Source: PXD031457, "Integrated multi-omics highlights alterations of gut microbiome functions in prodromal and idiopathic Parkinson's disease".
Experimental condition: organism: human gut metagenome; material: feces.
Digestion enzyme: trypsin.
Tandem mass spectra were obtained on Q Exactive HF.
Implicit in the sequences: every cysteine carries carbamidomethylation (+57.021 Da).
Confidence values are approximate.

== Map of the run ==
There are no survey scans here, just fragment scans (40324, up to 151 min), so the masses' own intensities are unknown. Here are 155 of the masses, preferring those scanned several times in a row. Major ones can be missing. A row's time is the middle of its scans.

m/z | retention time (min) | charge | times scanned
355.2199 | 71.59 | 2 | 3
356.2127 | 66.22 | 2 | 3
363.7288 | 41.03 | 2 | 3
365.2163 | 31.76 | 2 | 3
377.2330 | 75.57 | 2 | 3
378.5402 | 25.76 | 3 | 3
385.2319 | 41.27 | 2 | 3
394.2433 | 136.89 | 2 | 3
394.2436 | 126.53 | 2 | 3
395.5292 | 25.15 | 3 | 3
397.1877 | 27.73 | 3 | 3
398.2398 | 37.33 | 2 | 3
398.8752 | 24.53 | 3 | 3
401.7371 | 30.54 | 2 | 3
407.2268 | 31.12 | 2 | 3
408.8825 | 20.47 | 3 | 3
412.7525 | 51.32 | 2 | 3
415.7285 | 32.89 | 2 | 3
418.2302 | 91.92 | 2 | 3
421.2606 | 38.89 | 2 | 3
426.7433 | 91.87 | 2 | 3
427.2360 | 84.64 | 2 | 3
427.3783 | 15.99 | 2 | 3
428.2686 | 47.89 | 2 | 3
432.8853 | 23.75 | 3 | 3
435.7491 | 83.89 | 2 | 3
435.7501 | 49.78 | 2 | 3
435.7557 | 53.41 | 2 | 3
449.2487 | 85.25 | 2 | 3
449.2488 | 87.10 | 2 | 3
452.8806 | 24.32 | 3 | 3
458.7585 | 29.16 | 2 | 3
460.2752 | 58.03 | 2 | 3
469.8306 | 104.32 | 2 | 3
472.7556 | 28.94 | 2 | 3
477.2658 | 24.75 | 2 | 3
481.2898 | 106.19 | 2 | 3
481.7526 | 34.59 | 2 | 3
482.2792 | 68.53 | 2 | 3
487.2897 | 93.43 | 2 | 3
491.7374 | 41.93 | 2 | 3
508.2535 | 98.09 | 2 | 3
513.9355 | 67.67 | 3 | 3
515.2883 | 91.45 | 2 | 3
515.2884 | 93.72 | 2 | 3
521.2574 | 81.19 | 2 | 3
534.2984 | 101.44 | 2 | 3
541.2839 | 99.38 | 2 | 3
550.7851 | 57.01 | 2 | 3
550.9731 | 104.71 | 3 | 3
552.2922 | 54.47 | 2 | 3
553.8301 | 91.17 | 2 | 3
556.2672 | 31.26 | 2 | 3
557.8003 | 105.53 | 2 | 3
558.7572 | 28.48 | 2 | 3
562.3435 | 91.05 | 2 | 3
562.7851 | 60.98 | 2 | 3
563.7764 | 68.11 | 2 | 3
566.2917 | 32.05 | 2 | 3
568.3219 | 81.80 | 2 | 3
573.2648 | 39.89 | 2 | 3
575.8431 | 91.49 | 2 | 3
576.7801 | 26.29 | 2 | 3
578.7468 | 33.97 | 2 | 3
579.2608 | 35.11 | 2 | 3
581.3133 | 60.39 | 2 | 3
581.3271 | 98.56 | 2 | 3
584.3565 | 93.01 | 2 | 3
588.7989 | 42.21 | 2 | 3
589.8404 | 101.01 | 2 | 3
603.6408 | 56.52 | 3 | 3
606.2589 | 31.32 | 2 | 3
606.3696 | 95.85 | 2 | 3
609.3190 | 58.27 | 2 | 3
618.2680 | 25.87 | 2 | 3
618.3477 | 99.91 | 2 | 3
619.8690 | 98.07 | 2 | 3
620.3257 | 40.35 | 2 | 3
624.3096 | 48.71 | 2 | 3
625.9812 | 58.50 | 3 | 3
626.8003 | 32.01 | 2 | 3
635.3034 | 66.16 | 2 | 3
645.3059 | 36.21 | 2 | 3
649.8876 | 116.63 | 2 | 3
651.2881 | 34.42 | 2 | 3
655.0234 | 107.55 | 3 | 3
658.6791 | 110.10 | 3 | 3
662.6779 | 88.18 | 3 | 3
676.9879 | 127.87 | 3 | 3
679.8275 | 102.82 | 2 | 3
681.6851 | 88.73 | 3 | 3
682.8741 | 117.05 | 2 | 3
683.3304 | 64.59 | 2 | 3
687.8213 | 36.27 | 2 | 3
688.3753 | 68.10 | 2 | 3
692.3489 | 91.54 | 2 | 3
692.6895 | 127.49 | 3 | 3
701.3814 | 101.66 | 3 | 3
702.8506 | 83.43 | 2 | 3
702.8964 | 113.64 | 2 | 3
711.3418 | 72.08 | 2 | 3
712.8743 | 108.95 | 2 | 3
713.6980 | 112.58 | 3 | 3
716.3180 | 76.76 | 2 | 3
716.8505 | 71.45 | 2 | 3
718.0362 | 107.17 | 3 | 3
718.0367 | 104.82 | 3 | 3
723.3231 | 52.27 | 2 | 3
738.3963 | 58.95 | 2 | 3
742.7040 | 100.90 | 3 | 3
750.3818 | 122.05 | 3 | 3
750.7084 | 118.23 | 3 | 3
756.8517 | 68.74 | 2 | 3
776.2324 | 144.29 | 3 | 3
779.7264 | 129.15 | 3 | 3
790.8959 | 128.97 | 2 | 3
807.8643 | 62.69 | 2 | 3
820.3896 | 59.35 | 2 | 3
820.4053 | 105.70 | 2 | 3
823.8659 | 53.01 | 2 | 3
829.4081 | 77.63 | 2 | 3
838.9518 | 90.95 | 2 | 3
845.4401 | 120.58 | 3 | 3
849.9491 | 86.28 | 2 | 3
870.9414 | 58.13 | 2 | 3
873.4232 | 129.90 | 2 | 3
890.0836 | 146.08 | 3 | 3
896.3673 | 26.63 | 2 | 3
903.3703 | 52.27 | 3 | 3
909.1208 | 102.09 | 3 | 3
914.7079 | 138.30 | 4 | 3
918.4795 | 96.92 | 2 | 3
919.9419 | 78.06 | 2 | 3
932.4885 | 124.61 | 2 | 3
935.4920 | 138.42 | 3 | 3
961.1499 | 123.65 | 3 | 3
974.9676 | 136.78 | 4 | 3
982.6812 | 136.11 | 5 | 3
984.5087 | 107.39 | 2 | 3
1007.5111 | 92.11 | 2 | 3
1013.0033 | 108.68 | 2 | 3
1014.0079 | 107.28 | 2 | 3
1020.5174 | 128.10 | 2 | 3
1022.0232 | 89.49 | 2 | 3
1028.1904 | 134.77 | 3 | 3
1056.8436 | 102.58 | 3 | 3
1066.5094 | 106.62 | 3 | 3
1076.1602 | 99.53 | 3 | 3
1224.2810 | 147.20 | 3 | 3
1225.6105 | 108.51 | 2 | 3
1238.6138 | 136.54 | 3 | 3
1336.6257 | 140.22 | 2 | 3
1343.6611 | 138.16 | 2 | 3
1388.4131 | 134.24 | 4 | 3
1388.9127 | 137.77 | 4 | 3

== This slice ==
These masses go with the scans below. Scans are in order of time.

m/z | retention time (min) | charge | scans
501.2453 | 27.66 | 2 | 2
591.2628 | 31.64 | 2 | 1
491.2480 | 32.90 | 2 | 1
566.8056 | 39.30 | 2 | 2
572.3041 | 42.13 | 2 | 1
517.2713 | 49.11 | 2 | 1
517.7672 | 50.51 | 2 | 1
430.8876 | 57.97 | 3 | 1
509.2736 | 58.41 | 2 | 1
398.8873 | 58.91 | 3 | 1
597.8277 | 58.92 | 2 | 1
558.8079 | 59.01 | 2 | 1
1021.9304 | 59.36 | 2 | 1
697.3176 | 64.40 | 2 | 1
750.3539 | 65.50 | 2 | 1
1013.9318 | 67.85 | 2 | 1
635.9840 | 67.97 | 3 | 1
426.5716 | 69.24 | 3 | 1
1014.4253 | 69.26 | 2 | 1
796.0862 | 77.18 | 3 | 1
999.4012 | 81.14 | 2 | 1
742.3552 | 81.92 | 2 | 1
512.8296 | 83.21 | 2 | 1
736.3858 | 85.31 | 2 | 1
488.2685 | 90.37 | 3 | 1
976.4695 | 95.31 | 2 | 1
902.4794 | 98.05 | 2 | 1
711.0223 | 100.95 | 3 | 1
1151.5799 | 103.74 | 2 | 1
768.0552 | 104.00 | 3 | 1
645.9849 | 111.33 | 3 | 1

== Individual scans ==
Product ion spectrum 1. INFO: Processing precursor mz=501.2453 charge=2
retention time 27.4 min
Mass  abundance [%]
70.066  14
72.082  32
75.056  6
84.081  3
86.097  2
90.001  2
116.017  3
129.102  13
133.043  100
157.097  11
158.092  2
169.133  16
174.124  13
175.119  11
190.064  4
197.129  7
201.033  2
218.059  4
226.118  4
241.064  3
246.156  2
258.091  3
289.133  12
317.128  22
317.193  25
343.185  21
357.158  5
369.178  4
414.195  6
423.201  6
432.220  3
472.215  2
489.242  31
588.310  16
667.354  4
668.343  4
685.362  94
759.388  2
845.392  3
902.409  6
Top candidate: VGCPVGDAAR 99%
Peak labels: imm. P 70.066 | imm. V 72.082 | a2 129.102 | imm. C(cam) 133.043 | b2 157.097 | y1-NH3 158.092 | internal PV-CO 169.133 | y1 175.119 | internal GC-CO 190.064 | internal PV 197.129 | internal GC 218.059 | y2 246.156 | internal CP 258.091 | a3 289.133 | b3 317.128 | y3 317.193 | y7^2 343.185 | internal CPV 357.158 | internal PVGD 369.178 | y8^2 423.201 | y4 432.220 | y5-NH3 472.215 | y5 489.242 | y6 588.310 | y7-H2O 667.354 | y7-NH3 668.343 | y7 685.362 | y8 845.392 | y9 902.409

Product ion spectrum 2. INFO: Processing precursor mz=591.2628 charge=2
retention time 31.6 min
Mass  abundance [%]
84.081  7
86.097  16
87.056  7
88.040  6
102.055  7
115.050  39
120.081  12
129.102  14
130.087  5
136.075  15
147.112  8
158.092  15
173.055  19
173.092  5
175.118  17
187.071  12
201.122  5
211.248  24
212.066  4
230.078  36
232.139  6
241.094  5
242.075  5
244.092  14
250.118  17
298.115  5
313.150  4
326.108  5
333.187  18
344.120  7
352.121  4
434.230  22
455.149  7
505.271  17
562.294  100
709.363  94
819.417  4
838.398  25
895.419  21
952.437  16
Top candidate: GGDGGEFGATTGR 99%
Peak labels: a2 87.056 | imm. D 88.040 | imm. E 102.055 | b2 115.050 | imm. F 120.081 | y1-NH3 158.092 | internal GD 173.055 | internal AT 173.092 | y1 175.118 | internal GE 187.071 | b3-H2O 212.066 | b3 230.078 | y2 232.139 | internal GGE 244.092 | b5-H2O 326.108 | y3 333.187 | b5 344.120 | y4 434.230 | b6-H2O 455.149 | y5 505.271 | y6 562.294 | y7 709.363 | y8 838.398 | y9 895.419 | y10 952.437

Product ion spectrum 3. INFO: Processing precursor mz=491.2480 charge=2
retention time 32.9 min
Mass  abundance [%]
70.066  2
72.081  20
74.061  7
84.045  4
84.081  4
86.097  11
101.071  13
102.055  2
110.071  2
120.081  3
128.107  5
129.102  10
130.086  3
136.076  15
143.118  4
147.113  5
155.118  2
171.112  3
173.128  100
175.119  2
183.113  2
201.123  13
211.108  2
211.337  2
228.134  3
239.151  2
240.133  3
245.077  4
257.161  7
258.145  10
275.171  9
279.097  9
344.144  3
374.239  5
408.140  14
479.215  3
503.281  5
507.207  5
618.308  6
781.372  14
Top candidate: TVYDEVQK 99%
Peak labels: imm. V 72.081 | a1 74.061 | imm. E-H2O 84.045 | imm. K-NH3 84.081 | imm. Q 101.071 | imm. E 102.055 | y1-H2O 129.102 | y1-NH3 130.086 | imm. Y 136.076 | y1 147.113 | a2 173.128 | b2-H2O 183.113 | b2 201.123 | internal VQ 228.134 | internal DE 245.077 | y2-H2O 257.161 | y2-NH3 258.145 | y2 275.171 | internal YD 279.097 | internal DEV 344.144 | y3 374.239 | internal YDE 408.140 | b4 479.215 | y4 503.281 | internal VYDE 507.207 | y5 618.308 | y6 781.372

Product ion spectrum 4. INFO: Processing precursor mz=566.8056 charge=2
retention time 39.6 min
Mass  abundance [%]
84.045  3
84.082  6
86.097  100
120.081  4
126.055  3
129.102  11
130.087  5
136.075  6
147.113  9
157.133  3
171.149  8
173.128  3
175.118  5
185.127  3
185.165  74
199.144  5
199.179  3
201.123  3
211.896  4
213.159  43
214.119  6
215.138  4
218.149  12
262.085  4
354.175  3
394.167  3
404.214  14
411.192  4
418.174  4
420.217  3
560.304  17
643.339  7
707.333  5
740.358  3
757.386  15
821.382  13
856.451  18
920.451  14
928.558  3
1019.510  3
Top candidate: IVVNM(+15.99)GVGEAK 99%
Peak labels: imm. E-H2O 84.045 | imm. K-NH3 84.082 | imm. L/I 86.097 | y1-H2O 129.102 | y1-NH3 130.087 | y1 147.113 | internal VV-CO 171.149 | a2 185.165 | internal VV 199.144 | y2-NH3 201.123 | b2 213.159 | internal VN 214.119 | y2 218.149 | internal NM(+15.99) 262.085 | y7^2 354.175 | y4 404.214 | y8^2 411.192 | internal VNM(+15.99)G 418.174 | y6 560.304 | y7-CH4SO 643.339 | y7 707.333 | y8-CH4SO 757.386 | y8 821.382 | y9-CH4SO 856.451 | y9 920.451 | y10 1019.510

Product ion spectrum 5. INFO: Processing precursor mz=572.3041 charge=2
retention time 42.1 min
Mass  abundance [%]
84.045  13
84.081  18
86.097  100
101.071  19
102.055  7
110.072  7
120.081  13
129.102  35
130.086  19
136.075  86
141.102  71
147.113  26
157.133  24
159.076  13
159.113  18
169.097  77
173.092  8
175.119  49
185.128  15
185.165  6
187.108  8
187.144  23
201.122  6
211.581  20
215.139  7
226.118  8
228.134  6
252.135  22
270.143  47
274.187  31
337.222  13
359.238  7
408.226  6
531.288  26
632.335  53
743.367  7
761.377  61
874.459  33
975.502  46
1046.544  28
Top candidate: PATLETGAEVR 99%
Peak labels: imm. E-H2O 84.045 | imm. L/I 86.097 | imm. E 102.055 | a2 141.102 | internal TG 159.076 | b2 169.097 | internal AT 173.092 | y1 175.119 | internal TL-CO 187.144 | internal TL 215.139 | b3-H2O 252.135 | b3 270.143 | y2 274.187 | y5 531.288 | y6 632.335 | y7-H2O 743.367 | y7 761.377 | y8 874.459 | y9 975.502 | y10 1046.544

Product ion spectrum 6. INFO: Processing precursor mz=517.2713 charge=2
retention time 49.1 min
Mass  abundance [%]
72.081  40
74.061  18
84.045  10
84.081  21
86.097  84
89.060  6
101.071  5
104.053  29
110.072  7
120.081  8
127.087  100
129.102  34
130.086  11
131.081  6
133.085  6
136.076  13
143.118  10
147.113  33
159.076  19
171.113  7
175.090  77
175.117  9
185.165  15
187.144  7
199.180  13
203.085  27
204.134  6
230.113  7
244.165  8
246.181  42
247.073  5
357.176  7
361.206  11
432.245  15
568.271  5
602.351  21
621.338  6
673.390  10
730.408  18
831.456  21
Top candidate: AMTGAGLADVK 99%
Peak labels: imm. V 72.081 | imm. T 74.061 | imm. K-NH3 84.081 | imm. L/I 86.097 | imm. M 104.053 | y1-H2O 129.102 | y1-NH3 130.086 | internal TG-CO 131.081 | internal GL-CO 143.118 | y1 147.113 | internal TG 159.076 | internal GL 171.113 | a2 175.090 | b2 203.085 | internal TGA 230.113 | y2 246.181 | internal GLAD 357.176 | y3 361.206 | y4 432.245 | y6 602.351 | y7 673.390 | y8 730.408 | y9 831.456

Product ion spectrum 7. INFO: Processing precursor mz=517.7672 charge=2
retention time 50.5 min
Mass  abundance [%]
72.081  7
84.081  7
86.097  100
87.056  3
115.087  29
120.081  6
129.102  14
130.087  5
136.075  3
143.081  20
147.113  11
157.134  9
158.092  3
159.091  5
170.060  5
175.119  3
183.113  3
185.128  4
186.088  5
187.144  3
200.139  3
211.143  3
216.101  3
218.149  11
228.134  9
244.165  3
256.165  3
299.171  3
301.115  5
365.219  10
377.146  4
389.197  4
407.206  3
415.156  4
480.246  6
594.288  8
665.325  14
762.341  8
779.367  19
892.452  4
Top candidate: AALNANDFAK 99%
Peak labels: imm. K-NH3 84.081 | imm. L/I 86.097 | imm. N 87.056 | a2 115.087 | imm. F 120.081 | y1-H2O 129.102 | y1-NH3 130.087 | b2 143.081 | y1 147.113 | internal AL-CO 157.134 | internal NA-CO 158.092 | internal AL 185.128 | internal NA 186.088 | y2-H2O 200.139 | y2 218.149 | internal LN 228.134 | b3 256.165 | internal ALN 299.171 | internal AND 301.115 | y3 365.219 | internal NDF 377.146 | internal NAND 415.156 | y4 480.246 | y5 594.288 | y6 665.325 | y7-NH3 762.341 | y7 779.367 | y8 892.452

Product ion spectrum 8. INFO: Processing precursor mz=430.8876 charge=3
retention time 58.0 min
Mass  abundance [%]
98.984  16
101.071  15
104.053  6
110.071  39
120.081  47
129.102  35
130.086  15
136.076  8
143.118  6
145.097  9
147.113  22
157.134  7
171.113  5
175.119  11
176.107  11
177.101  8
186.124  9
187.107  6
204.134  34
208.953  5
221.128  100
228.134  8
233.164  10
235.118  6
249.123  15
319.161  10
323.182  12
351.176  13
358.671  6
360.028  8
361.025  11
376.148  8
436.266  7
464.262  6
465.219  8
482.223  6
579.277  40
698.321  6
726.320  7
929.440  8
Top candidate: TFIGGVHPYDGK 99%
Peak labels: imm. H 110.071 | imm. F 120.081 | y1-H2O 129.102 | y1-NH3 130.086 | imm. Y 136.076 | internal IG-CO 143.118 | y1 147.113 | internal IG 171.113 | y2-H2O 186.124 | y2-NH3 187.107 | y2 204.134 | a2 221.128 | internal IGG 228.134 | internal HP 235.118 | b2 249.123 | y3 319.161 | internal GGVH 351.176 | y6^2 358.671 | internal PYD 376.148 | y4 482.223 | y5 579.277 | y6-H2O 698.321 | y9 929.440

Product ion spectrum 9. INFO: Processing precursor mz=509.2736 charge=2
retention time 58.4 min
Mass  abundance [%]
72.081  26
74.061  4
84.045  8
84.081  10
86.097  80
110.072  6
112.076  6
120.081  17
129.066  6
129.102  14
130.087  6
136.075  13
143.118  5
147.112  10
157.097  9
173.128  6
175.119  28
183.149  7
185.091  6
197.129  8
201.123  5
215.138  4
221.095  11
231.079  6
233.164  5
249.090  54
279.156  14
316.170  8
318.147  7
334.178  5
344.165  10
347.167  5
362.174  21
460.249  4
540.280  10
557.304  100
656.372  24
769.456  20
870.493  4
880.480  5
Top candidate: M(+15.99)TLVPLGDR 99%
Peak labels: imm. V 72.081 | imm. T 74.061 | imm. L/I 86.097 | y1 175.119 | b2-CH4SO 185.091 | internal VP 197.129 | internal TL 215.138 | a2 221.095 | b2-H2O 231.079 | b2 249.090 | y5^2 279.156 | a3 334.178 | b3-H2O 344.165 | y3 347.167 | b3 362.174 | y4 460.249 | b5-H2O 540.280 | y5 557.304 | y6 656.372 | y7 769.456

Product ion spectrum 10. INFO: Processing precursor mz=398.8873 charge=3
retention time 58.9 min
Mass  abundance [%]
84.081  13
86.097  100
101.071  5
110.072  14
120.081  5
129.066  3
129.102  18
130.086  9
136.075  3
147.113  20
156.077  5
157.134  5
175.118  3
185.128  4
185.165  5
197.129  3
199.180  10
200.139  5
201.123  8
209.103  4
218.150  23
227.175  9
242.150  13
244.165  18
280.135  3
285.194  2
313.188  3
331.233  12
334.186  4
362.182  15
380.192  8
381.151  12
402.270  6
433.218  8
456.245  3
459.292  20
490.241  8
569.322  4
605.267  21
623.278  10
Top candidate: ELHAGDIGALAK 50%; else ELHAGDIGAIAK 50%
I/L variants: identical fragment masses.
Peak labels under the best match: imm. K-NH3 84.081 | imm. L/I 86.097 | internal AG-CO 101.071 | imm. H 110.072 | internal AG 129.066 | y1-H2O 129.102 | y1-NH3 130.086 | y1 147.113 | internal AL-CO 157.134 | internal AL 185.128 | y2-H2O 200.139 | y2-NH3 201.123 | internal HA 209.103 | y2 218.150 | internal IGA 242.150 | internal GALA 313.188 | y3 331.233 | b3-H2O 362.182 | b3 380.192 | internal HAGD 381.151 | y4 402.270 | b4-H2O 433.218 | y5 459.292 | b5-H2O 490.241 | b6-H2O 605.267 | b6 623.278

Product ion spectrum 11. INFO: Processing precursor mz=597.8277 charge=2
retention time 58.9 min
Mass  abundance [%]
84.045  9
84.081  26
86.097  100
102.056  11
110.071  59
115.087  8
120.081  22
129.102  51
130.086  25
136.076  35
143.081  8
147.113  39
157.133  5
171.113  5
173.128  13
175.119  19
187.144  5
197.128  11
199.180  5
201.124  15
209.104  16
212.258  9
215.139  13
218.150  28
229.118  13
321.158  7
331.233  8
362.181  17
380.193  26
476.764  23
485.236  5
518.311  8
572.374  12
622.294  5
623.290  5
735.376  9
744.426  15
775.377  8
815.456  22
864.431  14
Top candidate: ELHAGDIGALAK 50%; else ELHAGDIGAIAK 50%
I/L variants: identical fragment masses.
Peak labels under the best match: imm. E-H2O 84.045 | imm. K-NH3 84.081 | imm. L/I 86.097 | a1 102.056 | imm. H 110.071 | y1-H2O 129.102 | y1-NH3 130.086 | y1 147.113 | internal IG 171.113 | y2-NH3 201.124 | internal HA 209.104 | a2 215.139 | y2 218.150 | internal DI 229.118 | y3 331.233 | b3-H2O 362.181 | b3 380.193 | y10^2 476.764 | y6 572.374 | y8 744.426 | b8-H2O 775.377 | y9 815.456 | b9 864.431

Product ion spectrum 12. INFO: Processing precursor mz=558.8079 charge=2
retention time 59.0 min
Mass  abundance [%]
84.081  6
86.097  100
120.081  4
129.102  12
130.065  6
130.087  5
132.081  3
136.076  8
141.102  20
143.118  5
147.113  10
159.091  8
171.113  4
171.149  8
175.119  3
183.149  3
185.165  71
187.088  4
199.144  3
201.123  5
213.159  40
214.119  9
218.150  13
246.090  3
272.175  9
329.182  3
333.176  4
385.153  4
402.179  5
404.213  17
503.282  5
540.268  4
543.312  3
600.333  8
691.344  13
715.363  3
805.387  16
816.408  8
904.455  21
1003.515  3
Compared with scan 4, this peptide measures about 16.00 Da lighter. The peaks in common include that scan's b2, y1, y2 and y4. Shifted by that mass: that scan's y7 to 691.344, y8 to 805.387, y9 to 904.455, y10 to 1003.515.
Top candidate: IVVNMGVGEAK 99%
Peak labels: imm. K-NH3 84.081 | imm. L/I 86.097 | y1-H2O 129.102 | y1-NH3 130.087 | y1 147.113 | internal VV-CO 171.149 | a2 185.165 | internal VV 199.144 | y2-NH3 201.123 | b2 213.159 | internal VN 214.119 | y2 218.150 | internal NM 246.090 | y3-H2O 329.182 | internal VNMG 402.179 | y4 404.213 | y5 503.282 | y7 691.344 | y8 805.387 | y9 904.455 | y10 1003.515

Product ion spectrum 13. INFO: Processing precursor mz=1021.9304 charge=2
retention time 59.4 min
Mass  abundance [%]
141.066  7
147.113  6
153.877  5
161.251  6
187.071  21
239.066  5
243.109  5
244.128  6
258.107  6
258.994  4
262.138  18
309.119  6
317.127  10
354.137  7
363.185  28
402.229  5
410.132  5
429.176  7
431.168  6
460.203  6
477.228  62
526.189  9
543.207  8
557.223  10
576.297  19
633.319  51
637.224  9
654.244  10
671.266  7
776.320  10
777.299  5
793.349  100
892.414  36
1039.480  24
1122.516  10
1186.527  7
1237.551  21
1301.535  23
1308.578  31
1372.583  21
Top candidate: ADANGNQADM(+15.99)FVCGVNTDK 99%
Peak labels: y1 147.113 | b2 187.071 | internal NQ 243.109 | y2-H2O 244.128 | b3 258.107 | y2 262.138 | internal VCG 317.127 | b4-H2O 354.137 | y3 363.185 | internal DM(+15.99)F 410.132 | b5 429.176 | internal CGVN 431.168 | y4-NH3 460.203 | y4 477.228 | b6-NH3 526.189 | b6 543.207 | y5 576.297 | y6 633.319 | b7-NH3 654.244 | b7 671.266 | y7-NH3 776.320 | y7 793.349 | y8 892.414 | y9 1039.480 | y10-CH4SO 1122.516 | y10 1186.527 | y11-CH4SO 1237.551 | y11 1301.535 | y12-CH4SO 1308.578 | y12 1372.583

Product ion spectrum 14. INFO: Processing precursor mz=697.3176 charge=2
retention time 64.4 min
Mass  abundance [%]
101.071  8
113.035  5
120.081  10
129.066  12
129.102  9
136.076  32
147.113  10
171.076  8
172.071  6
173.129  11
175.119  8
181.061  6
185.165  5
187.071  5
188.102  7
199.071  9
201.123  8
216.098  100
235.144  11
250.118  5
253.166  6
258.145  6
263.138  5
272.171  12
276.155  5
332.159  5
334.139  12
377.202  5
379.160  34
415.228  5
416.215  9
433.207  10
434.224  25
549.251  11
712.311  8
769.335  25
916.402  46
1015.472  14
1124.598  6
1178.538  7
Top candidate: TNYVFGYDGTEK 99%
Peak labels: imm. F 120.081 | y1-H2O 129.102 | imm. Y 136.076 | y1 147.113 | a2 188.102 | b2-NH3 199.071 | b2 216.098 | internal YV-CO 235.144 | y2-H2O 258.145 | internal YV 263.138 | y2 276.155 | y3 377.202 | b3 379.160 | y4-H2O 416.215 | y4 434.224 | y5 549.251 | y6 712.311 | y7 769.335 | y8 916.402 | y9 1015.472 | y10 1178.538

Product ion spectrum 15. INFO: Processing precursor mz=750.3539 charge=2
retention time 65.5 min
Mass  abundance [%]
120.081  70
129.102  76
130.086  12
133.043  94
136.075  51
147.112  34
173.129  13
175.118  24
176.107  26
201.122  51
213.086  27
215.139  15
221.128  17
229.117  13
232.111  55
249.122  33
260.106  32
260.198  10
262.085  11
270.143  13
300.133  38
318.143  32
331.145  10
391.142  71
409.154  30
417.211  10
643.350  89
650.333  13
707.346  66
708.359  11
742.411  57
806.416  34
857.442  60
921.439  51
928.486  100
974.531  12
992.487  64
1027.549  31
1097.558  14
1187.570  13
Top candidate: FTCVADVGTIM(+15.99)NR 99%
Peak labels: imm. F 120.081 | imm. C(cam) 133.043 | y1 175.118 | a2 221.128 | b2 249.122 | internal CVA 331.145 | b3-H2O 391.142 | b3 409.154 | y6-CH4SO 643.350 | y5 650.333 | y6 707.346 | y6+i 708.359 | y7-CH4SO 742.411 | y7 806.416 | y8-CH4SO 857.442 | y8 921.439 | y9-CH4SO 928.486 | y9 992.487 | y10-CH4SO 1027.549 | y11-CH4SO 1187.570

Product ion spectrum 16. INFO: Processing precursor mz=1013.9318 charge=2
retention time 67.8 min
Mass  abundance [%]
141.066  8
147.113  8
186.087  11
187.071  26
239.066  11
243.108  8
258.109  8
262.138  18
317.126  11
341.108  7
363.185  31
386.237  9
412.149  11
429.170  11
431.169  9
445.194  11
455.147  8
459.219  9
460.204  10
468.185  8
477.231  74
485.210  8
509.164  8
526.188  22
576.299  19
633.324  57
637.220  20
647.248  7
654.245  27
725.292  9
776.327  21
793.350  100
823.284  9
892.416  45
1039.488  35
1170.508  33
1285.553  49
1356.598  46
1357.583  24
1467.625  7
Compared with scan 13, this peptide measures about 16.00 Da lighter. Shared peaks include scan 13's y2, y3, y4, y5, y6, y7, y8 and y9. Shifted by that mass: scan 13's y10 to 1170.508, y11 to 1285.553, y12 to 1356.598.
Top candidate: ADANGNQADMFVCGVNTDK 99%
Peak labels: y1 147.113 | internal AN 186.087 | b2 187.071 | internal NQ 243.108 | b3 258.109 | y2 262.138 | internal VCG 317.126 | y3 363.185 | b5-NH3 412.149 | b5 429.170 | internal CGVN 431.169 | y4-H2O 459.219 | y4-NH3 460.204 | y4 477.231 | b6-NH3 526.188 | y5 576.299 | y6 633.324 | b7-NH3 654.245 | b8-NH3 725.292 | y7-NH3 776.327 | y7 793.350 | y8 892.416 | y9 1039.488 | y10 1170.508 | y11 1285.553 | y12 1356.598 | y12+i 1357.583 | y13-NH3 1467.625

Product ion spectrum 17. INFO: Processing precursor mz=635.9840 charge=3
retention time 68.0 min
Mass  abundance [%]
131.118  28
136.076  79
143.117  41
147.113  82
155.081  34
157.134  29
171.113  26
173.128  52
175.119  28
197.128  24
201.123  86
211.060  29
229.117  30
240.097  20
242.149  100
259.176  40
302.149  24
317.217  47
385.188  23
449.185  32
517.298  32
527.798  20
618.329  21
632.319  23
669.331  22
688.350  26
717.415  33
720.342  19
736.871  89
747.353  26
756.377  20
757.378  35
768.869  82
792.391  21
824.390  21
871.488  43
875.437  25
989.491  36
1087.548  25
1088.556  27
Top candidate: AGLQPGFM(+15.99)VNKDDAEGIK 99%
Peak labels: y1 147.113 | b3 242.149 | internal PGF 302.149 | y3 317.217 | internal PGFM(+15.99) 449.185 | y5 517.298 | y6 632.319 | y13-CH4SO^2 688.350 | y13^2 720.342 | y14-CH4SO^2 736.871 | y7 747.353 | y14^2 768.869 | y15-NH3^2 824.390 | y8 875.437 | y9 989.491 | y10 1088.556

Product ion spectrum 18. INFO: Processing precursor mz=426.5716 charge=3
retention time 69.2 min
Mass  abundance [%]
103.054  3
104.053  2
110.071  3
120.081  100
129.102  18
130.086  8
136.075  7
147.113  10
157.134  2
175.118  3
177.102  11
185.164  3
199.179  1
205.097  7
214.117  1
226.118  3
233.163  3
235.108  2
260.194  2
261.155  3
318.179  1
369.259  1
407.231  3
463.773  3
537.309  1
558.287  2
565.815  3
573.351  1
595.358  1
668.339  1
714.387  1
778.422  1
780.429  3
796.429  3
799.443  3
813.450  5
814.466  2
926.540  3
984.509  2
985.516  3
Top candidate: FGFIVRPEANK 99%
Peak labels: imm. F 120.081 | y1-H2O 129.102 | y1-NH3 130.086 | y1 147.113 | a2 177.102 | b2 205.097 | y2 261.155 | internal GFI 318.179 | internal IVR 369.259 | y7^2 407.231 | y8^2 463.773 | y9^2 537.309 | y5 558.287 | y10^2 565.815 | y6 714.387 | y7-NH3 796.429 | y7 813.450 | y7+i 814.466 | y8 926.540

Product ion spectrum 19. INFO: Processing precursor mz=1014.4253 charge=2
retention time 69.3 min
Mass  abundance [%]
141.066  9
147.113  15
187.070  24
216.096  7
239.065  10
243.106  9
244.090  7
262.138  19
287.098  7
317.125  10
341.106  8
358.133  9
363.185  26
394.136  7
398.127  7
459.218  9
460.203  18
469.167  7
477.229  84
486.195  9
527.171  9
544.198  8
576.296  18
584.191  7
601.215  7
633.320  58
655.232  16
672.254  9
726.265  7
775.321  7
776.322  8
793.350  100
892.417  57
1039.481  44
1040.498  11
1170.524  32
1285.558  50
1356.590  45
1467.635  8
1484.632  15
Relative to scan 16, this peptide measures about 0.99 Da heavier. Shared peaks include scan 16's y5, y6, y7, y8, y9, y10, y11 and y12.
Top candidate: ADAN(+0.98)GNQADMFVCGVNTDK 95%
Peak labels: y1 147.113 | b2 187.070 | internal NT 216.096 | internal NQ 243.106 | internal AN(+0.98)G 244.090 | y2 262.138 | internal N(+0.98)GN 287.098 | internal VCG 317.125 | internal AN(+0.98)GN 358.133 | y3 363.185 | internal DMF 394.136 | y4-H2O 459.218 | y4-NH3 460.203 | y4 477.229 | b6-NH3 527.171 | b6 544.198 | y5 576.296 | y6 633.320 | b7-NH3 655.232 | b7 672.254 | b8-NH3 726.265 | y7-NH3 776.322 | y7 793.350 | y8 892.417 | y9 1039.481 | y9+i 1040.498 | y10 1170.524 | y11 1285.558 | y12 1356.590 | y13-NH3 1467.635 | y13 1484.632

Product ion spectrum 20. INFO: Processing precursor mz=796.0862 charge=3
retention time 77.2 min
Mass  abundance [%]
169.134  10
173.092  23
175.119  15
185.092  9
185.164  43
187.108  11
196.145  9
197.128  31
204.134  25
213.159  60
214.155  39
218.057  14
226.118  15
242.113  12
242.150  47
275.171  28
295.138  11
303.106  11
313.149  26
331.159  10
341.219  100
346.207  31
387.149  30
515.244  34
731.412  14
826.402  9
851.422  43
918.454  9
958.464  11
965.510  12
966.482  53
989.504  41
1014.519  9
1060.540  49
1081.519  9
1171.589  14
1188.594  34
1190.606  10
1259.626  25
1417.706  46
Top candidate: VLQLPSSDKPNNQIGGYEVAAGK isolated at M+1 90%
Peak labels: internal PS 185.092 | a2 185.164 | y2-NH3 187.108 | y2 204.134 | b2 213.159 | internal LQ-CO 214.155 | internal LQ 242.150 | y3 275.171 | internal SDK-H2O 313.149 | internal SDK 331.159 | b3 341.219 | y4 346.207 | internal PSSD 387.149 | internal PSSDK 515.244 | y9 851.422 | y19^2 966.482 | y12-H2O 1188.594 | y14 1417.706

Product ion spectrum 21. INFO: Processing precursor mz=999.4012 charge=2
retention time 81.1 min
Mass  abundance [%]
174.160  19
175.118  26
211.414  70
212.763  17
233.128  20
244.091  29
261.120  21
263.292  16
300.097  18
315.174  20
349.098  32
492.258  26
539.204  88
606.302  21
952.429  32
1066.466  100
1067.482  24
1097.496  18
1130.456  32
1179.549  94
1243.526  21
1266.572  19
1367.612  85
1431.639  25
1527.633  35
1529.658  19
Top candidate: GDAYCGMLNCSYNLGM(+15.99)R 90%
Peak labels: y1 175.118 | b3 244.091 | y3-CH4SO 315.174 | y4 492.258 | y5 606.302 | y8-CH4SO 952.429 | y9-CH4SO 1066.466 | y9-CH4SO+i 1067.482 | y9 1130.456 | y10-CH4SO 1179.549 | y12-CH4SO 1367.612 | y13-CH4SO 1527.633

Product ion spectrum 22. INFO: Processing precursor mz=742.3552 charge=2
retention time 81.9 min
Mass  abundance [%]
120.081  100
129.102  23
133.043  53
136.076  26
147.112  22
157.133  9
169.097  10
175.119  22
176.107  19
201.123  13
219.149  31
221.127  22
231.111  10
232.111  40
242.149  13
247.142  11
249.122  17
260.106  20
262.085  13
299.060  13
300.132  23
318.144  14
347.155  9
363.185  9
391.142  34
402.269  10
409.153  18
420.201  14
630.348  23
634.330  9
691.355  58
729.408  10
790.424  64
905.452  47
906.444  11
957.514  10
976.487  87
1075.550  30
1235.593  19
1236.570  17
Against scan 15, the neutral mass is about 16.00 Da lighter. Recurring here: that scan's b2, b3 and y1. Moved by the same mass: that scan's y5 to 634.330, y6 to 691.355, y7 to 790.424, y8 to 905.452, y9 to 976.487.
Top candidate: FTCVADVGTIMNR 99%
Peak labels: imm. F 120.081 | imm. C(cam) 133.043 | y1 175.119 | a2 221.127 | b2-H2O 231.111 | internal CV-CO 232.111 | b2 249.122 | internal CV 260.106 | internal TC 262.085 | b3-H2O 391.142 | b3 409.153 | y3 420.201 | y5 634.330 | y6 691.355 | y7 790.424 | y8 905.452 | y8+i 906.444 | y9 976.487 | y10 1075.550 | y11 1235.593

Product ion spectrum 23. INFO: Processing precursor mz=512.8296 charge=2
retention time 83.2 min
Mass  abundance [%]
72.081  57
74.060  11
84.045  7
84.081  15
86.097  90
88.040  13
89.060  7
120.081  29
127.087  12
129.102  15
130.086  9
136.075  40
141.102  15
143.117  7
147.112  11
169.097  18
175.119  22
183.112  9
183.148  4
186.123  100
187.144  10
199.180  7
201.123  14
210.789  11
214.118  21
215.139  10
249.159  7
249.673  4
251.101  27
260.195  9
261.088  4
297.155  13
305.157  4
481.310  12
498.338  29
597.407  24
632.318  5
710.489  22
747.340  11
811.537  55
Top candidate: NVTIVPIIR 95%
Peak labels: imm. V 72.081 | imm. T 74.060 | imm. L/I 86.097 | y1 175.119 | internal VT-H2O 183.112 | a2 186.123 | internal TI-CO 187.144 | internal VT 201.123 | b2 214.118 | internal TI 215.139 | y4^2 249.673 | b3-H2O 297.155 | y4-NH3 481.310 | y4 498.338 | y5 597.407 | y6 710.489 | y7 811.537

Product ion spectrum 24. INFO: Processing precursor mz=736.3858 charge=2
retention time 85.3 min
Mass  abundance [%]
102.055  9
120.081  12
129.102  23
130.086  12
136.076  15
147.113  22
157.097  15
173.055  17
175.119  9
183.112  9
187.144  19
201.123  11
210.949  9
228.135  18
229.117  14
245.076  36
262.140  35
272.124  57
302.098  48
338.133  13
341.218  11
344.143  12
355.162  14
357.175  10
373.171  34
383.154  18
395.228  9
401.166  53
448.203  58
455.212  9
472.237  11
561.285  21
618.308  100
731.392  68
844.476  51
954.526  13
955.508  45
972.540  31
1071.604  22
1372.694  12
Top candidate: VGDEVQLLGLGEDK 99%
Peak labels: imm. E 102.055 | a2 129.102 | y1-NH3 130.086 | y1 147.113 | b2 157.097 | internal GD 173.055 | internal EV-CO 201.123 | internal VQ 228.135 | internal EV 229.117 | internal DE 245.076 | y2 262.140 | b3 272.124 | internal GDE 302.098 | internal VQL 341.218 | internal DEV 344.143 | internal EVQ 357.175 | y3-H2O 373.171 | b4-H2O 383.154 | b4 401.166 | y4 448.203 | y5 561.285 | y6 618.308 | y7 731.392 | y8 844.476 | y9-H2O 954.526 | y9-NH3 955.508 | y9 972.540 | y10 1071.604 | y13 1372.694

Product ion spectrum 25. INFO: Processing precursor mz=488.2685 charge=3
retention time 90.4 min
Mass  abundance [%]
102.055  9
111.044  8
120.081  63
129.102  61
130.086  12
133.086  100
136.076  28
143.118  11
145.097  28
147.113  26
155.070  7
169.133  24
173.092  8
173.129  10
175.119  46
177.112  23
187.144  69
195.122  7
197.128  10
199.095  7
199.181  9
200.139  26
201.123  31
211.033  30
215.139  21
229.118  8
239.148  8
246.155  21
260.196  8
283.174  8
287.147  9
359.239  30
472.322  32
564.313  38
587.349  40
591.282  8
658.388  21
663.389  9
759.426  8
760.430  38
Top candidate: AKFDELTADLIAR 99%
Peak labels: imm. E 102.055 | imm. F 120.081 | y1 175.119 | b2 200.139 | y2 246.155 | y3 359.239 | y4 472.322 | y5 587.349 | b5 591.282 | y6 658.388 | y7 759.426

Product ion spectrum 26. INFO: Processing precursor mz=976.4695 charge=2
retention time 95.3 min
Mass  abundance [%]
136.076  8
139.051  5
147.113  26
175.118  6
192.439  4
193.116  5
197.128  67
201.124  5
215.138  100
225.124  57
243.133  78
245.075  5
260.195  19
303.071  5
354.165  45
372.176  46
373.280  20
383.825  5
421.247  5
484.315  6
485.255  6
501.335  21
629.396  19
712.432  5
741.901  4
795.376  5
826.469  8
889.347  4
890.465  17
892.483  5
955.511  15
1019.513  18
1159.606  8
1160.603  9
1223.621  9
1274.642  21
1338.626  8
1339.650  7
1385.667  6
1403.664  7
Top candidate: EIELEDGFENM(+15.99)GAQLIK 99%
Peak labels: y1 147.113 | a2 215.138 | b2-H2O 225.124 | b2 243.133 | internal ED 245.075 | y2 260.195 | b3-H2O 354.165 | b3 372.176 | y3 373.280 | y4-NH3 484.315 | b4 485.255 | y4 501.335 | y6 629.396 | y7-CH4SO 712.432 | y8-CH4SO 826.469 | y8 890.465 | y9-CH4SO 955.511 | y9 1019.513 | y11-CH4SO 1159.606 | y11-CH4SO+i 1160.603 | y11 1223.621 | y12-CH4SO 1274.642 | y12 1338.626 | y12+i 1339.650 | y13-CH4SO 1403.664

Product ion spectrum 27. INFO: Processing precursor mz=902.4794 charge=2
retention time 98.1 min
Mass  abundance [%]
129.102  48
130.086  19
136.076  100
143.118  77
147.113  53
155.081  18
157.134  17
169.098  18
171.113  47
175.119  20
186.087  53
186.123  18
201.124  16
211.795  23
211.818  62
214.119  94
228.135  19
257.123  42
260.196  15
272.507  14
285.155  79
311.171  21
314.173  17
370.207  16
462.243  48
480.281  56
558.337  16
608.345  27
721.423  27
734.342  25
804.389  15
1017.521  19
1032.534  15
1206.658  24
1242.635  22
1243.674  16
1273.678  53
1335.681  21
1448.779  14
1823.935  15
Top candidate: VNAALENEEIIQGYIK 99%
Peak labels: y1-H2O 129.102 | y1-NH3 130.086 | imm. Y 136.076 | y1 147.113 | internal NA 186.087 | a2 186.123 | b2 214.119 | internal NAA 257.123 | y2 260.196 | b3 285.155 | internal ALE 314.173 | internal NAAL 370.207 | y4 480.281 | y5 608.345 | y6 721.423 | y11 1335.681 | y12 1448.779

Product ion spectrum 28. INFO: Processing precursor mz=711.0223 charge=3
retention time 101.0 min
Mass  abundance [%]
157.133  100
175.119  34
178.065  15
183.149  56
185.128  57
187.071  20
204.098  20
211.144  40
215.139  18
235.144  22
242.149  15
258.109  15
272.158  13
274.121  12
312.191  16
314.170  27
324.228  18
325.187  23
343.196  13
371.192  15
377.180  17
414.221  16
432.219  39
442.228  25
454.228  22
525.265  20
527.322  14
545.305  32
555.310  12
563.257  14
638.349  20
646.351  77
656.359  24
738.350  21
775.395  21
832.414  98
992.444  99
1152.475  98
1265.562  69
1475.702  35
Top candidate: AIEAGLTPILCCGETLEQR 99%
Peak labels: a2 157.133 | y1 175.119 | internal PI-CO 183.149 | b2 185.128 | internal GE 187.071 | internal PI 211.144 | internal LT 215.139 | internal AGL 242.149 | internal EQ 258.109 | internal GLT 272.158 | internal LC 274.121 | internal LTP 312.191 | b3 314.170 | internal PIL 324.228 | internal AGLT 343.196 | internal LEQ 371.192 | y3 432.219 | b5 442.228 | a6 527.322 | y4 545.305 | b6 555.310 | b7-H2O 638.349 | y5 646.351 | b7 656.359 | y12^2 738.350 | y6 775.395 | y7 832.414 | y8 992.444 | y9 1152.475 | y10 1265.562 | y12 1475.702

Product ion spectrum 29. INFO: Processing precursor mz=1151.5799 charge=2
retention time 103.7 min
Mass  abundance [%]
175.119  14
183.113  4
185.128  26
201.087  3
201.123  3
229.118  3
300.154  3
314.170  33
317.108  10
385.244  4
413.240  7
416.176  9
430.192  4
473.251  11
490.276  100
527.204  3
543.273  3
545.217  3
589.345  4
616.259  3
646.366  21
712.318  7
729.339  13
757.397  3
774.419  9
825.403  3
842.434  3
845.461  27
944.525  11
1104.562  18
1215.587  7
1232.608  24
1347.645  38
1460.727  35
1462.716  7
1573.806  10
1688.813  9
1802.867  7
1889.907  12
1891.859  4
Top candidate: LAEVSNDIIDQCVAQGVPFAR 99%
Peak labels: y1 175.119 | b2 185.128 | internal AE 201.087 | internal EV-CO 201.123 | internal EV 229.118 | internal AEV 300.154 | b3 314.170 | internal SND 317.108 | a4 385.244 | b4 413.240 | internal VSND 416.176 | internal EVSN 430.192 | y4-NH3 473.251 | y4 490.276 | y5 589.345 | y6 646.366 | b7-NH3 712.318 | b7 729.339 | y7-NH3 757.397 | y7 774.419 | b8-NH3 825.403 | b8 842.434 | y8 845.461 | y9 944.525 | y10 1104.562 | y11-NH3 1215.587 | y11 1232.608 | y12 1347.645 | y13 1460.727 | y14 1573.806 | y15 1688.813 | y16 1802.867 | y17 1889.907

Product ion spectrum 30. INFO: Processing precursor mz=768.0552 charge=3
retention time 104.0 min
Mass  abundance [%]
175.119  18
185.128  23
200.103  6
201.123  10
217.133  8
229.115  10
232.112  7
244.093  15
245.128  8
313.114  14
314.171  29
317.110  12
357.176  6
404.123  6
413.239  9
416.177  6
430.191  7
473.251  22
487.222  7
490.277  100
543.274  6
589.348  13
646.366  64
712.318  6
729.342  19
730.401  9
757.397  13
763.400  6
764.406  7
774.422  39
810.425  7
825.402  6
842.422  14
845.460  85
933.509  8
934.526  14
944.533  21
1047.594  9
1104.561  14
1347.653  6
The same neutral mass as scan 29, at another charge and at about the same time. Recurring here: scan 29's y4, y5, y6, y7, y8, y9, y10 and y12.
Top candidate: LAEVSNDIIDQCVAQGVPFAR 99%
Peak labels: y1 175.119 | b2 185.128 | internal AQ 200.103 | internal EV-CO 201.123 | internal PF-CO 217.133 | internal EV 229.115 | internal DQ 244.093 | internal PF 245.128 | b3 314.171 | internal SND 317.110 | internal IDQ 357.176 | internal DQC 404.123 | b4 413.239 | internal VSND 416.177 | internal EVSN 430.191 | y4-NH3 473.251 | y4 490.277 | y5 589.348 | y6 646.366 | b7-NH3 712.318 | b7 729.342 | y7-NH3 757.397 | y7 774.422 | b8-NH3 825.402 | b8 842.422 | y8 845.460 | y9 944.533 | y10 1104.561 | y12 1347.653

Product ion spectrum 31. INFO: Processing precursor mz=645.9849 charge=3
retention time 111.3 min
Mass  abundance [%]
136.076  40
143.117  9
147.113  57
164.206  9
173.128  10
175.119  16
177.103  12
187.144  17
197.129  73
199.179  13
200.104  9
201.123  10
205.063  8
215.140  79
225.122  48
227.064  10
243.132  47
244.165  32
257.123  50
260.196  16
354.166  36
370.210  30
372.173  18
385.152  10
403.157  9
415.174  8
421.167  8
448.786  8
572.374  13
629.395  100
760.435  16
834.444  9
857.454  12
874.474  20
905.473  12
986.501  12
Compared with scan 26, this peptide measures about 15.99 Da lighter. Shared peaks include scan 26's b2, b3, y1, y2 and y6. Shifted by that mass: that scan's y8 to 874.474.
Top candidate: EIELEDGFENMGAQLIK 99%
Peak labels: y1 147.113 | y3^2 187.144 | internal AQ 200.104 | a2 215.140 | b2-H2O 225.122 | b2 243.132 | internal GAQ 257.123 | y2 260.196 | b3-H2O 354.166 | internal GAQL 370.210 | b3 372.173 | internal LEDG 415.174 | y5 572.374 | y6 629.395 | y7 760.435 | y8-NH3 857.454 | y8 874.474 | y9-NH3 986.501

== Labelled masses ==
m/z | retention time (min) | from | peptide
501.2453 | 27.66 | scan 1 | VGCPVGDAAR
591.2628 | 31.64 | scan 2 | GGDGGEFGATTGR
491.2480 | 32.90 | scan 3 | TVYDEVQK
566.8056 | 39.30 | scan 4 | IVVNM(+15.99)GVGEAK
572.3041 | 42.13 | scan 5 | PATLETGAEVR
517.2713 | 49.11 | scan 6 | AMTGAGLADVK
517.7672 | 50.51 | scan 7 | AALNANDFAK
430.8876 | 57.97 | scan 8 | TFIGGVHPYDGK
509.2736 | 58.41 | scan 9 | M(+15.99)TLVPLGDR
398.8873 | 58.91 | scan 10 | ELHAGDIGALAK (I or L uncertain)
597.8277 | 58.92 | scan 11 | ELHAGDIGALAK (I or L uncertain)
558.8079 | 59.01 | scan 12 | IVVNMGVGEAK
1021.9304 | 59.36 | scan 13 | ADANGNQADM(+15.99)FVCGVNTDK
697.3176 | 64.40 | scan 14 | TNYVFGYDGTEK
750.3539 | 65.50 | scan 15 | FTCVADVGTIM(+15.99)NR
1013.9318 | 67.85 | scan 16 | ADANGNQADMFVCGVNTDK
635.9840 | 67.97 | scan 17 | AGLQPGFM(+15.99)VNKDDAEGIK
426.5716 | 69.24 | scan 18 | FGFIVRPEANK
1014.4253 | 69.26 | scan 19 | ADAN(+0.98)GNQADMFVCGVNTDK
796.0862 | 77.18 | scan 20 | VLQLPSSDKPNNQIGGYEVAAGK isolated at M+1
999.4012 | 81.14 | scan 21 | GDAYCGMLNCSYNLGM(+15.99)R
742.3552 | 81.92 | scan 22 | FTCVADVGTIMNR
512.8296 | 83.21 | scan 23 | NVTIVPIIR
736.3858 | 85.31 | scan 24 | VGDEVQLLGLGEDK
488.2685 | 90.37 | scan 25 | AKFDELTADLIAR
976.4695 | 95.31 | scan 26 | EIELEDGFENM(+15.99)GAQLIK
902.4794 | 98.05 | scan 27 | VNAALENEEIIQGYIK
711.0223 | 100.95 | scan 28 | AIEAGLTPILCCGETLEQR
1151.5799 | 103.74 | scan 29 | LAEVSNDIIDQCVAQGVPFAR
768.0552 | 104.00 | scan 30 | LAEVSNDIIDQCVAQGVPFAR
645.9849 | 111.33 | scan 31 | EIELEDGFENMGAQLIK